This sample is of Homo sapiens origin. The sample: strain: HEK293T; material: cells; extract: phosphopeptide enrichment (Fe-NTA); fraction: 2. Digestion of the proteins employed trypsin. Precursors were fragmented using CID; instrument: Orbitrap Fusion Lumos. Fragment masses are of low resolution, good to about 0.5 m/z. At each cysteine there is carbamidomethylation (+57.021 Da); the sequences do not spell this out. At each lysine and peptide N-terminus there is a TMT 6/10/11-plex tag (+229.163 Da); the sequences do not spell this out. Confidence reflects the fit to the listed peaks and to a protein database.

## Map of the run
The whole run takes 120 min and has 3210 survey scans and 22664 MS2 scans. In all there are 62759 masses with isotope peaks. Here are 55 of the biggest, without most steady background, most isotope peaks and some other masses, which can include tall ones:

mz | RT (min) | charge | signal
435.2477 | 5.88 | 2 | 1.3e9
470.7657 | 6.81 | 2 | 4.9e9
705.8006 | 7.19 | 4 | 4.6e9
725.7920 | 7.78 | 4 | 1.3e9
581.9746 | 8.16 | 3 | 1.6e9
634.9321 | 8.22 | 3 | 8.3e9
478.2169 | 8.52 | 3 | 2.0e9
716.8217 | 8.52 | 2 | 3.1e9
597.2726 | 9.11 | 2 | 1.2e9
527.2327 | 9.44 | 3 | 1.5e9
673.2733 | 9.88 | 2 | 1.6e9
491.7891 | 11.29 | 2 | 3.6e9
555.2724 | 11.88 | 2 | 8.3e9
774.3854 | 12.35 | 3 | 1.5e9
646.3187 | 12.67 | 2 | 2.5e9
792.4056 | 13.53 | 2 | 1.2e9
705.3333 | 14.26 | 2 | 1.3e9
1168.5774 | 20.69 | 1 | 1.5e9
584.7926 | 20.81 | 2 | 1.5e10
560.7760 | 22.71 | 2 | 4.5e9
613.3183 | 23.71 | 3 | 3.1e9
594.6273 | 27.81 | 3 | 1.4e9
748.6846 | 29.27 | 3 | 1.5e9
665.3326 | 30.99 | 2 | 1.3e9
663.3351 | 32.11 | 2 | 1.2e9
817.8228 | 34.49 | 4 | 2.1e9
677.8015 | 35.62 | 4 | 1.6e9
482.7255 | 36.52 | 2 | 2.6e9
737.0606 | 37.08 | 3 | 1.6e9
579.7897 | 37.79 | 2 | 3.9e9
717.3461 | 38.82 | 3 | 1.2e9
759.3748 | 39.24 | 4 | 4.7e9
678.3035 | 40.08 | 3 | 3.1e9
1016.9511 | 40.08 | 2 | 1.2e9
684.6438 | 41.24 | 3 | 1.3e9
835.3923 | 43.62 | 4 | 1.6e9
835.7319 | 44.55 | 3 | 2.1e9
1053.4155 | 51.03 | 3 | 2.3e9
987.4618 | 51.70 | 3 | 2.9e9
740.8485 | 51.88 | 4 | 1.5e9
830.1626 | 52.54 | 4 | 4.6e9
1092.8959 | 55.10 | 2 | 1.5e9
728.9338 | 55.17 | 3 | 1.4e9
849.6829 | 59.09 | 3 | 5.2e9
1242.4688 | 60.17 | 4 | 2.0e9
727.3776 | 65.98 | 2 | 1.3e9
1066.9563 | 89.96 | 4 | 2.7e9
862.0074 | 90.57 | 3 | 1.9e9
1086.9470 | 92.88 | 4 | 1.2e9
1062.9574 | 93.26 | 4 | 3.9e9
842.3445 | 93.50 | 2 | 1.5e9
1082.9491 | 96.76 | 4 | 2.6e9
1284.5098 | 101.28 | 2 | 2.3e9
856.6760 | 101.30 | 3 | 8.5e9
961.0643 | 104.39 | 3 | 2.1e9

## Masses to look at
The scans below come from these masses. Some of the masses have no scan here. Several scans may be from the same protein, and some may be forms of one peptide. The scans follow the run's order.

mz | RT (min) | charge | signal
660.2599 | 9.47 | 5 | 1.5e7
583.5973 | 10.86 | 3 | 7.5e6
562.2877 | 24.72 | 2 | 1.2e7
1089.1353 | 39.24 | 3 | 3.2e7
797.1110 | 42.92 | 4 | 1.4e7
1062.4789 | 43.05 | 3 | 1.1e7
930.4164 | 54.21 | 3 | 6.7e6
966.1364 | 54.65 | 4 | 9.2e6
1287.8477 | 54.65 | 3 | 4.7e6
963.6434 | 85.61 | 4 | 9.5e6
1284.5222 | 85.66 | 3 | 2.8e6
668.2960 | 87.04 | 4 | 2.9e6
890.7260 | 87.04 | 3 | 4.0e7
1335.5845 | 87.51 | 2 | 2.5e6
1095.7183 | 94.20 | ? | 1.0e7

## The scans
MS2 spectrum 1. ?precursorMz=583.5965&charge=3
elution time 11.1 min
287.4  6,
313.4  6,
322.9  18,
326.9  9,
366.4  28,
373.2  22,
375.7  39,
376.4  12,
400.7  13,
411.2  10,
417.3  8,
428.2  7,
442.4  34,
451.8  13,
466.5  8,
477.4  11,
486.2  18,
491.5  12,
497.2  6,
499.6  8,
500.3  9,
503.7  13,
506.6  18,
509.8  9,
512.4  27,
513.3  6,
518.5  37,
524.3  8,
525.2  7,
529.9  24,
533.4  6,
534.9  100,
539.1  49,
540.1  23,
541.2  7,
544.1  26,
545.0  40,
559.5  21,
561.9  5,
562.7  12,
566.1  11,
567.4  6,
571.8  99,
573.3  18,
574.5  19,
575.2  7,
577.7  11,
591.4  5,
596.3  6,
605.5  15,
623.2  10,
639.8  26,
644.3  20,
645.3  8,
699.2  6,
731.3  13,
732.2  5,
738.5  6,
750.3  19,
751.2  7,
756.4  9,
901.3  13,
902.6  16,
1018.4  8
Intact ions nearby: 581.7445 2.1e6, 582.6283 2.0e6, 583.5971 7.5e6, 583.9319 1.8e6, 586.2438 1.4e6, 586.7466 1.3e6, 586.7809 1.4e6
Interpreted peaks: y3 at 373.2 | y4 at 540.1 | y6 at 750.3 | y6²⁺ at 375.7 | y8 at 1018.4 | y8²⁺ at 509.8 | b4 at 573.3 | b5 at 644.3 | b6 at 731.3 | b10²⁺ at 605.5 | b7-H3PO4²⁺ at 400.7 | b10-H2O²⁺ at 596.3 | precursor-H2O³⁺ at 577.7 | y4 isotope at 541.2 | b5 isotope at 645.3 | y6 isotope at 751.2
First choice: SGAQASS[Phospho]TPLS[Phospho]PTR
Probability correct: 0.50
Also possible: SGAQASST[Phospho]PLS[Phospho]PTR (confidence 0.45)
Localization is not certain.

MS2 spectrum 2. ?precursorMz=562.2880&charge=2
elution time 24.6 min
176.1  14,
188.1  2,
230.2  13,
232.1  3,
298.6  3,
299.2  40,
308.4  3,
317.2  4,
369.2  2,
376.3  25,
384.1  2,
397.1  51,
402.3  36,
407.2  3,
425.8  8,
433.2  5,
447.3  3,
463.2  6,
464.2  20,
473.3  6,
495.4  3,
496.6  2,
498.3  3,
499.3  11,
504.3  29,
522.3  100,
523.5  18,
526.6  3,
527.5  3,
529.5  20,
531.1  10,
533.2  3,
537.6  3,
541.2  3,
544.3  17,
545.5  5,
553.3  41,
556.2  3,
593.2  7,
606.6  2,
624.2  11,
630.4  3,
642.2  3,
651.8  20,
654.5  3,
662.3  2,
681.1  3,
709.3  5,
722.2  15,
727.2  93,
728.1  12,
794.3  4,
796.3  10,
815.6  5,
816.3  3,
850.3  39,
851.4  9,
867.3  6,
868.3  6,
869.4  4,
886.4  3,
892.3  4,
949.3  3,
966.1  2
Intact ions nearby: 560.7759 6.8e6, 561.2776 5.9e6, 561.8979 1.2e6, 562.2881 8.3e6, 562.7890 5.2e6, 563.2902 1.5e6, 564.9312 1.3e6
Interpreted peaks: y2 at 232.1 | y4 at 402.3 | y5 at 531.1 | y6 at 630.4 | y7 at 727.2 | b1 at 397.1 | b3 at 593.2 | b4 at 722.2 | b6 at 892.3 | b7 at 949.3 | y4-H2O at 384.1 | y7-H2O at 709.3 | b4-H3PO4 at 624.2 | b5-H3PO4 at 681.1 | b6-H3PO4 at 794.3 | a1 at 369.2 | precursor-H2O²⁺ at 553.3 | y7 isotope at 728.1
First choice: S[Phospho]PVEGLGR
Probability correct: 0.99

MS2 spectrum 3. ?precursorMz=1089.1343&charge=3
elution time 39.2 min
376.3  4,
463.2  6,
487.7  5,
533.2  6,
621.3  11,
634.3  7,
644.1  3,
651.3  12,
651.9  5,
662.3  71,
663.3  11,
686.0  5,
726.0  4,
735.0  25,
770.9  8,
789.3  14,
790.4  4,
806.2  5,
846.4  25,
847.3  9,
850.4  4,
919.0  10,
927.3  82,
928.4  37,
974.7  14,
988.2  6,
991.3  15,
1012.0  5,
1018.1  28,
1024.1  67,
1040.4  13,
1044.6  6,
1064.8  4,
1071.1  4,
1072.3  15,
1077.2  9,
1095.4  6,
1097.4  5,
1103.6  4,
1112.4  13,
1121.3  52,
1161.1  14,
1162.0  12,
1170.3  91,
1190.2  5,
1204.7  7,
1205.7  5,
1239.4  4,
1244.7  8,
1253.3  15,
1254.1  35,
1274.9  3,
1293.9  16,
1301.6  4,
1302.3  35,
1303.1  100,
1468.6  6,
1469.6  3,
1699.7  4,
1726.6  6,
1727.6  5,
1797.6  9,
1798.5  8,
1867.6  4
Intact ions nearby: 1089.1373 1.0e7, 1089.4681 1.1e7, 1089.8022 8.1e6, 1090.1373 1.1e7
Interpreted peaks: y1 at 376.3 | y2 at 463.2 | y4 at 621.3 | y6 at 789.3 | y7 at 846.4 | y8²⁺ at 487.7 | y9 at 1103.6 | y10 at 1204.7 | y11 at 1301.6 | y11²⁺ at 651.3 | y12 at 1468.6 | y12²⁺ at 735.0 | y16²⁺ at 919.0 | y19²⁺ at 1121.3 | y20²⁺ at 1170.3 | y22²⁺ at 1254.1 | b3 at 533.2 | b4 at 662.3 | b7 at 927.3 | b9 at 1095.4 | b14 at 1726.6 | b15 at 1797.6 | y12-H3PO4²⁺ at 686.0 | y19-H3PO4²⁺ at 1072.3 | y19-H2O²⁺ at 1112.4 | b4-H2O at 644.1 | b15-H3PO4 at 1699.7 | b15-H3PO4²⁺ at 850.4 | b19-H3PO4²⁺ at 1097.4 | b21-H3PO4²⁺ at 1190.2 | a4 at 634.3 | y8 or b16-NH3²⁺ at 974.7 | y20-H2O²⁺ or b20-H3PO4²⁺ at 1161.1 | y23-NH3²⁺ or y23-H2O²⁺ at 1293.9 | y23²⁺ or b24-H3PO4²⁺ at 1302.3 | b4 isotope at 663.3 | y6 isotope at 790.4 | y7 isotope at 847.3 | b7 isotope at 928.4 | y12 isotope at 1469.6 | b14 isotope at 1727.6 | b15 isotope at 1798.5
First choice: ESSEPPAPAS[Phospho]S[Phospho]PEAAS[Phospho]PTEQGPAGTSK
Probability correct: 0.98

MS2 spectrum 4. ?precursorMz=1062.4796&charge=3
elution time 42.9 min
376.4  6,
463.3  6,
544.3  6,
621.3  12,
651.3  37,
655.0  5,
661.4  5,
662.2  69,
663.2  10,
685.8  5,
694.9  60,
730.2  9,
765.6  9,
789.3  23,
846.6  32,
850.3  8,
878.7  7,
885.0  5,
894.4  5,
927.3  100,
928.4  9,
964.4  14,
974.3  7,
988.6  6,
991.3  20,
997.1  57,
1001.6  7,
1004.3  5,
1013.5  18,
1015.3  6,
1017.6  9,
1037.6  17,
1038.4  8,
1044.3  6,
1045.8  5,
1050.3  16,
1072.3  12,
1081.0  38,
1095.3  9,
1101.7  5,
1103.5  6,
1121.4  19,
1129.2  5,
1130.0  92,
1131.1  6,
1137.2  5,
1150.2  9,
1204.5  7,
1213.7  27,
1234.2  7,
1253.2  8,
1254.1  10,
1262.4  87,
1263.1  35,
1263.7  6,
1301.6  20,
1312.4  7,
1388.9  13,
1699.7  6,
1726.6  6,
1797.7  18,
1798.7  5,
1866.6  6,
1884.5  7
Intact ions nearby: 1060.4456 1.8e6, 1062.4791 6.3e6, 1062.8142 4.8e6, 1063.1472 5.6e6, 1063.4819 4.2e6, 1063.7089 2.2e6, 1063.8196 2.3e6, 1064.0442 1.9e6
Compared with scan 3, the neutral mass is about 79.96 Da lighter. Recurring here: that scan's y2, y4, y6, y7, y9, y10, y11 and y11²⁺. Moved by the same mass, divided by the ion's charge: scan 3's y12 to 1388.9, y12²⁺ to 694.9, y20²⁺ to 1130.0.
Interpreted peaks: y1 at 376.4 | y2 at 463.3 | y4 at 621.3 | y6 at 789.3 | y7 at 846.6 | y8 at 974.3 | y9 at 1103.5 | y10 at 1204.5 | y11 at 1301.6 | y11²⁺ at 651.3 | y12 at 1388.9 | y12²⁺ at 694.9 | y13²⁺ at 730.2 | y14²⁺ at 765.6 | y18²⁺ at 1045.8 | y20²⁺ at 1130.0 | b4 at 662.2 | b7 at 927.3 | b9 at 1095.3 | b14 at 1726.6 | b15 at 1797.7 | b16 at 1884.5 | b17²⁺ at 991.3 | y18-H3PO4²⁺ at 997.1 | y19-H2O²⁺ at 1072.3 | b15-H3PO4 at 1699.7 | b15-H3PO4²⁺ at 850.3 | b16-H2O at 1866.6 | b21-H3PO4²⁺ at 1150.2 | b23-H3PO4²⁺ at 1234.2 | y23-H3PO4²⁺ or y22²⁺ at 1213.7 | b10 or y23²⁺ at 1262.4 | b4 isotope at 663.2 | b7 isotope at 928.4 | b15 isotope at 1798.7
First choice: ESSEPPAPAS[Phospho]S[Phospho]PEAASPTEQGPAGTSK
Probability correct: 0.98

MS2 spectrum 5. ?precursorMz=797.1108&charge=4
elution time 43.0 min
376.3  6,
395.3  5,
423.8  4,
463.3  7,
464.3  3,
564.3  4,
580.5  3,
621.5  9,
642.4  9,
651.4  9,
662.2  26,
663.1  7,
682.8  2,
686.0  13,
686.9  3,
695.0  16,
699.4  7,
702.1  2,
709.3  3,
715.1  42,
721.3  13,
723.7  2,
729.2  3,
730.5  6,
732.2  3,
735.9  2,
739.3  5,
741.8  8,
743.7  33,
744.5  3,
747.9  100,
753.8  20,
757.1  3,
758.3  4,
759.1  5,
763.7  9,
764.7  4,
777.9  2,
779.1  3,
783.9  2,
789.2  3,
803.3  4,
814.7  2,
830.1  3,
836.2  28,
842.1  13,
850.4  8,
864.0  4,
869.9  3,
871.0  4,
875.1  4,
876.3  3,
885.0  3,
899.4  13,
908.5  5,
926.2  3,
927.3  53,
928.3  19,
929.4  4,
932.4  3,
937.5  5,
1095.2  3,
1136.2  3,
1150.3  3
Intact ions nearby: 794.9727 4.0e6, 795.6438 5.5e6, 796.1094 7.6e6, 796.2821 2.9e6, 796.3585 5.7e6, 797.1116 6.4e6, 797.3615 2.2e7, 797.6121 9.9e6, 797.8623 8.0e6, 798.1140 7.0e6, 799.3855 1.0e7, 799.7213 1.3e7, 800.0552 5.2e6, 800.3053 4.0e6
The same neutral mass as scan 4, at another charge and at about the same time. Shared peaks include scan 4's b4, b7, y1, y2, y4, y11²⁺, y12²⁺ and y13²⁺.
Interpreted peaks: y1 at 376.3 | y2 at 463.3 | y3 at 564.3 | y4 at 621.5 | y11²⁺ at 651.4 | y12²⁺ at 695.0 | y13²⁺ at 730.5 | b4 at 662.2 | b7 at 927.3 | b15²⁺ at 899.4 | b15-H3PO4²⁺ at 850.4 | b12-H3PO4²⁺ or b11²⁺ at 715.1 | y2 isotope at 464.3 | b4 isotope at 663.1 | b7 isotope at 928.3
First choice: ESSEPPAPAS[Phospho]S[Phospho]PEAASPTEQGPAGTSK
Probability correct: 0.95

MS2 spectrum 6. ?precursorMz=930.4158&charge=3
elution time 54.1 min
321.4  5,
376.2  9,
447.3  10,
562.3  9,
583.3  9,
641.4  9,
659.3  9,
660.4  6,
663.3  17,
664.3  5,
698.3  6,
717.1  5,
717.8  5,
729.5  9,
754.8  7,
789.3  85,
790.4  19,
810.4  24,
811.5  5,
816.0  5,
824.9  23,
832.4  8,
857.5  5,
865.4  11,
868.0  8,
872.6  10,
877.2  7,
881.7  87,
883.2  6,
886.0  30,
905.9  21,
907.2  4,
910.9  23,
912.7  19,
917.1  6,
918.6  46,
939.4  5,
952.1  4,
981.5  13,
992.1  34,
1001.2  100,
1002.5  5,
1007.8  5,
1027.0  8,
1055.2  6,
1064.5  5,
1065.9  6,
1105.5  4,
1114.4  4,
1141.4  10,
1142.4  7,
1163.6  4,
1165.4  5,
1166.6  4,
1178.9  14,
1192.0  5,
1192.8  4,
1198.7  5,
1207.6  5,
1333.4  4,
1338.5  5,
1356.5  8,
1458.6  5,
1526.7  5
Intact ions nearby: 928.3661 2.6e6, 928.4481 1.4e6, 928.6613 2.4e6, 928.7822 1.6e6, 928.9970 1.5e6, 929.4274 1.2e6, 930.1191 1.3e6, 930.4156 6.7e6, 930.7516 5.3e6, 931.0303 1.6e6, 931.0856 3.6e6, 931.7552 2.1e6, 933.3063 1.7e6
Interpreted peaks: y1 at 376.2 | y2 at 447.3 | y3 at 562.3 | y4 at 663.3 | y5 at 810.4 | y6 at 939.4 | y8 at 1165.4 | y8²⁺ at 583.3 | y10²⁺ at 717.8 | y12²⁺ at 824.9 | y16²⁺ at 1001.2 | b5 at 789.3 | b9 at 1141.4 | b11 at 1356.5 | b12²⁺ at 729.5 | b18²⁺ at 1114.4 | y12-H2O²⁺ at 816.0 | y16-H3PO4²⁺ at 952.1 | y16-H2O²⁺ at 992.1 | b13-H3PO4 at 1526.7 | b16-H2O²⁺ at 981.5 | b18-H2O²⁺ at 1105.5 | y4 isotope at 664.3 | b5 isotope at 790.4 | y5 isotope at 811.5 | b9 isotope at 1142.4 | y8 isotope at 1166.6
First choice: EDGEEPPGTSQTS[Phospho]PEEFTDAK
Probability correct: 0.95

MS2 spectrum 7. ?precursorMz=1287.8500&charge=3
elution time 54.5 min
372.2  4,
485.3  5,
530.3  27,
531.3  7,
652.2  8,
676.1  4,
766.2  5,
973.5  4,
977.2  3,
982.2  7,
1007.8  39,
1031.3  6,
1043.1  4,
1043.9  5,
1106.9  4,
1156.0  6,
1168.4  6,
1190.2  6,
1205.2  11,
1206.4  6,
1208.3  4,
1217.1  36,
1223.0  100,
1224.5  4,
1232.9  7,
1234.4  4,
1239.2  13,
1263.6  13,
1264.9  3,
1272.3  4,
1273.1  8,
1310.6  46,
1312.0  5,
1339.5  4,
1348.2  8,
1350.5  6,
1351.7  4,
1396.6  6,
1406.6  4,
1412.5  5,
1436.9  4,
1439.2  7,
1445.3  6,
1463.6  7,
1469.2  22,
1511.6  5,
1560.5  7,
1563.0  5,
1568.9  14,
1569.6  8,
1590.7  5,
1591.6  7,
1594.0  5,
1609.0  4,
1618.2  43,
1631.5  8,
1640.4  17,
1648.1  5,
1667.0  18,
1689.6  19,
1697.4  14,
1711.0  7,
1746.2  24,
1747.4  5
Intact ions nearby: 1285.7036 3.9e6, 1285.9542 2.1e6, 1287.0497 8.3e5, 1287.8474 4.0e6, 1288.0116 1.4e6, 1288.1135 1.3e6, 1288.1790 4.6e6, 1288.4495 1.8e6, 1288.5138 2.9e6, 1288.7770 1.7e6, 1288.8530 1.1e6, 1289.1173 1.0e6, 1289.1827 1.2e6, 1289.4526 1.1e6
Interpreted peaks: y3 at 530.3 | b4 at 652.2 | b10 at 1350.5 | b15²⁺ at 973.5 | b19²⁺ at 1217.1 | b22²⁺ at 1396.6 | b25²⁺ at 1609.0 | b26²⁺ at 1667.0 | y20-H3PO4²⁺ at 1264.9 | b16-H3PO4²⁺ at 982.2 | b20-H3PO4²⁺ at 1232.9 | b25-H3PO4²⁺ at 1560.5 | y3 isotope at 531.3 | b10 isotope at 1351.7
First choice: DLGHPVEEEDELES[Phospho]GDQEDEDDES[Phospho]EDPGK
Probability correct: 0.90

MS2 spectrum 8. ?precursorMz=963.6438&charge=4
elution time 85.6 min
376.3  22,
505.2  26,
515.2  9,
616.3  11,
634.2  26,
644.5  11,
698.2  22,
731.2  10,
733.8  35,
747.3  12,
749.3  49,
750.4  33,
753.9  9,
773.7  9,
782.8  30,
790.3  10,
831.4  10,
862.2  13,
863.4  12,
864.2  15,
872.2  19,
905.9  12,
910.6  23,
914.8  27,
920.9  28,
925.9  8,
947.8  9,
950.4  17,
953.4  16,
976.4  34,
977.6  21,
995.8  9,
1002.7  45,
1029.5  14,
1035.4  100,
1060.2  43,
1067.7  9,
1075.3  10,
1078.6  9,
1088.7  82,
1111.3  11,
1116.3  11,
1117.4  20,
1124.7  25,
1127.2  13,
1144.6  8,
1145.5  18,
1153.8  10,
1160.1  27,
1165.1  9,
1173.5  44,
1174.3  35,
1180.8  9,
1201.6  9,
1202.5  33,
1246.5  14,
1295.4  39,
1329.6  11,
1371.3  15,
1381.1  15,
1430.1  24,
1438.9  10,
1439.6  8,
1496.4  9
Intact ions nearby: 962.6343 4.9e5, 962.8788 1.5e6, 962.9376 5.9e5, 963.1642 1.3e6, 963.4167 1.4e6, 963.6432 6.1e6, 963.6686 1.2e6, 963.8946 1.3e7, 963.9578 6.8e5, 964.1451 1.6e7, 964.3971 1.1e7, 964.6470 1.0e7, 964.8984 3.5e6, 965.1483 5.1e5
Interpreted peaks: y1 at 376.3 | y2 at 505.2 | y3 at 634.2 | y4 at 749.3 | y5 at 862.2 | y6 at 976.4 | y11²⁺ at 753.9 | y22²⁺ at 1371.3 | b7 at 1111.3 | b15²⁺ at 995.8 | b16²⁺ at 1060.2 | b18²⁺ at 1173.5 | b20²⁺ at 1295.4 | b23²⁺ at 1438.9
First choice: DEERS[Phospho]ANGGS[Phospho]ES[Phospho]DGEENIGWSTVNLDEEK
Probability correct: 0.70

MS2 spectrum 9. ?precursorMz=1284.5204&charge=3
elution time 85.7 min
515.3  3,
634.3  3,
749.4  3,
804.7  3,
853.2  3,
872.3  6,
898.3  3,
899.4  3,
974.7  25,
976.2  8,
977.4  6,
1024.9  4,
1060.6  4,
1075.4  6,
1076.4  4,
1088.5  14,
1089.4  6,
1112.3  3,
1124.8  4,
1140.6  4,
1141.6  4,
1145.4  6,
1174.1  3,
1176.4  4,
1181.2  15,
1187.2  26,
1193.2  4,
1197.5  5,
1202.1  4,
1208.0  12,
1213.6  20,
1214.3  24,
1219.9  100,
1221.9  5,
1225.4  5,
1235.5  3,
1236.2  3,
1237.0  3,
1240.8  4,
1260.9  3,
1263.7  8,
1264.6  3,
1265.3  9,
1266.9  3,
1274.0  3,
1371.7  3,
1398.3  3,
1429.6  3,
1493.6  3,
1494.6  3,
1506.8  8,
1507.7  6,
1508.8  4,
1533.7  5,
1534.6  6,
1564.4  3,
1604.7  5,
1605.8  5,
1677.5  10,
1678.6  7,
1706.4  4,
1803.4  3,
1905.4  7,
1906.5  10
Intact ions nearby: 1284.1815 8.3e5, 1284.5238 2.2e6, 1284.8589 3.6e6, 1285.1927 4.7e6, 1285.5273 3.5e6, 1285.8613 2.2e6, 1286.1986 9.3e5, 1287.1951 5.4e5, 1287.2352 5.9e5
Interpreted peaks: y3 at 634.3 | y4 at 749.4 | y7 at 1075.4 | y8 at 1176.4 | y9 at 1263.7 | y11 at 1506.8 | y16²⁺ at 1024.9 | b9 at 1225.4 | b13 at 1803.4 | b19²⁺ at 1202.1 | y19-H3PO4²⁺ at 1181.2 | y20-H3PO4²⁺ at 1265.3 | b13-H3PO4²⁺ at 853.2 | y7 isotope at 1076.4 | y9 isotope at 1264.6 | y11 isotope at 1507.7
First choice: DEERS[Phospho]ANGGS[Phospho]ES[Phospho]DGEENIGWSTVNLDEEK
Probability correct: 0.65

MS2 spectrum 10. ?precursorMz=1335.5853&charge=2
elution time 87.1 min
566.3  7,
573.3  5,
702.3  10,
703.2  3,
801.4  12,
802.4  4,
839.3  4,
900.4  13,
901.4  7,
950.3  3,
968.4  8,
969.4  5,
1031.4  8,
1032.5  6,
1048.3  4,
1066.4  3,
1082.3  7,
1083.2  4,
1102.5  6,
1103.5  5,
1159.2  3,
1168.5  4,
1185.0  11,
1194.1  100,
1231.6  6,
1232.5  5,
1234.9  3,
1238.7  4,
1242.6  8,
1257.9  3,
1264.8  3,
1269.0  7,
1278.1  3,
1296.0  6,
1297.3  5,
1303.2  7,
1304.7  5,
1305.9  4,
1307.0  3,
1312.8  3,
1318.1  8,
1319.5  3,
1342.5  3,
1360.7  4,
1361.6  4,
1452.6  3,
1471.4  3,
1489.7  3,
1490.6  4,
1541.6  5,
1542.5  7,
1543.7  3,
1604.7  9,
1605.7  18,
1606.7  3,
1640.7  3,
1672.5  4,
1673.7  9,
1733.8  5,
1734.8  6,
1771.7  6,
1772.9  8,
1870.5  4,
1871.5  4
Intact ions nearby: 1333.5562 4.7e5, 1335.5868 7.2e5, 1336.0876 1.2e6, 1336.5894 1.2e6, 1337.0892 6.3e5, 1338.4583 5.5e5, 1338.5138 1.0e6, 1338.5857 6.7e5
Interpreted peaks: y10 at 1066.4 | b3 at 573.3 | b4 at 702.3 | b5 at 801.4 | b6 at 900.4 | b7 at 1031.4 | b8 at 1102.5 | b9 at 1231.6 | b10 at 1360.7 | b11 at 1489.7 | b12 at 1604.7 | b13 at 1733.8 | y6-H3PO4 at 566.3 | y9-H3PO4 at 839.3 | y10-H3PO4 at 968.4 | y10-H2O at 1048.3 | y15-H3PO4 at 1541.6 | y16-H3PO4 at 1672.5 | y17-H3PO4 at 1771.7 | b14-H2O at 1772.9 | b4 isotope at 703.2 | b5 isotope at 802.4 | b6 isotope at 901.4 | y10-H3PO4 isotope at 969.4 | b7 isotope at 1032.5 | b8 isotope at 1103.5 | b9 isotope at 1232.5 | b13 isotope at 1734.8
First choice: TLEEVVMAEEEDEGTDRPGS[Phospho]PA
Probability correct: 0.95

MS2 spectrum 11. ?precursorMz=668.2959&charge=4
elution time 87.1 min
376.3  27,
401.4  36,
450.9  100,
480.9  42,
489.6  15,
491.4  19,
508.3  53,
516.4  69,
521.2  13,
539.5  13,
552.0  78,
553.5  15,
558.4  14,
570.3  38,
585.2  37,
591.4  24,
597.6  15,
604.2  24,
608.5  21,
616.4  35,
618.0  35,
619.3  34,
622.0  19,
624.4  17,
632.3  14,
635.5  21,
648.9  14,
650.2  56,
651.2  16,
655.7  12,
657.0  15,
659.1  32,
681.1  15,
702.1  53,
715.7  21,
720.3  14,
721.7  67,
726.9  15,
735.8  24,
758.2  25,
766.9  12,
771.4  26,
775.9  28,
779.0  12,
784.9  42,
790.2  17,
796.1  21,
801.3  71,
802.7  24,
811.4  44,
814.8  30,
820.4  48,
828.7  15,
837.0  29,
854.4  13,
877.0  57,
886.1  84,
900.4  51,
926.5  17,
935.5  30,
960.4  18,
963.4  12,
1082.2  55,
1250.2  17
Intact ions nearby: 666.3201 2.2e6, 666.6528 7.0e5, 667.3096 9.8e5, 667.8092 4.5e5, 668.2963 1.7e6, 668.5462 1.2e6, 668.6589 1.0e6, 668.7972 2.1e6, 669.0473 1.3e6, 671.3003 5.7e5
Same neutral mass as scan 10, in a different charge state and at about the same time. The peaks in common include that scan's b4, b5 and b6.
Interpreted peaks: y5 at 508.3 | y7 at 779.0 | y11²⁺ at 591.4 | y12²⁺ at 655.7 | y13²⁺ at 720.3 | y14²⁺ at 784.9 | y15²⁺ at 820.4 | y16²⁺ at 886.1 | y17²⁺ at 935.5 | b4 at 702.1 | b5 at 801.3 | b6 at 900.4 | b12²⁺ at 802.7 | b17²⁺ at 1082.2 | y14-H3PO4²⁺ at 735.8 | y15-H3PO4²⁺ at 771.4 | y16-H3PO4²⁺ at 837.0 | y7-H3PO4 or b10²⁺ at 681.1
First choice: TLEEVVMAEEEDEGTDRPGS[Phospho]PA
Probability correct: 0.90

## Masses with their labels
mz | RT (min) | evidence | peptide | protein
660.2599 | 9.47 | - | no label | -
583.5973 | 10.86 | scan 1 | SGAQASS[Phospho]TPLS[Phospho]PTR (site uncertain) | LMNA
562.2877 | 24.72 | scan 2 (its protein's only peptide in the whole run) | S[Phospho]PVEGLGR | TSSC4 (rests on one peptide)
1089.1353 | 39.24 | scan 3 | ESSEPPAPAS[Phospho]S[Phospho]PEAAS[Phospho]PTEQGPAGTSK | RREB1
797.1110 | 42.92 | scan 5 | ESSEPPAPAS[Phospho]S[Phospho]PEAASPTEQGPAGTSK | RREB1
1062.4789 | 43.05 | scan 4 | ESSEPPAPAS[Phospho]S[Phospho]PEAASPTEQGPAGTSK | RREB1
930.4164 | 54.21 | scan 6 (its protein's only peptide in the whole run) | EDGEEPPGTSQTS[Phospho]PEEFTDAK | UTP25 (rests on one peptide)
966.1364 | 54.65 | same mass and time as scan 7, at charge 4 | DLGHPVEEEDELES[Phospho]GDQEDEDDES[Phospho]EDPGK | USO1
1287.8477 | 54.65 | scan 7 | DLGHPVEEEDELES[Phospho]GDQEDEDDES[Phospho]EDPGK | USO1
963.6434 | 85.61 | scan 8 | DEERS[Phospho]ANGGS[Phospho]ES[Phospho]DGEENIGWSTVNLDEEK (uncertain) | SART1, if the peptide is right
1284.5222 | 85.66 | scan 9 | DEERS[Phospho]ANGGS[Phospho]ES[Phospho]DGEENIGWSTVNLDEEK (uncertain) | SART1, if the peptide is right
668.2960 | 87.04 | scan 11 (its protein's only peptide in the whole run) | TLEEVVMAEEEDEGTDRPGS[Phospho]PA | SAC3D1 (rests on one peptide)
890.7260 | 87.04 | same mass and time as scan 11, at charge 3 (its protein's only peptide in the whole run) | TLEEVVMAEEEDEGTDRPGS[Phospho]PA | SAC3D1 (rests on one peptide)
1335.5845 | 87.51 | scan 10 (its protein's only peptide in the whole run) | TLEEVVMAEEEDEGTDRPGS[Phospho]PA | SAC3D1 (rests on one peptide)
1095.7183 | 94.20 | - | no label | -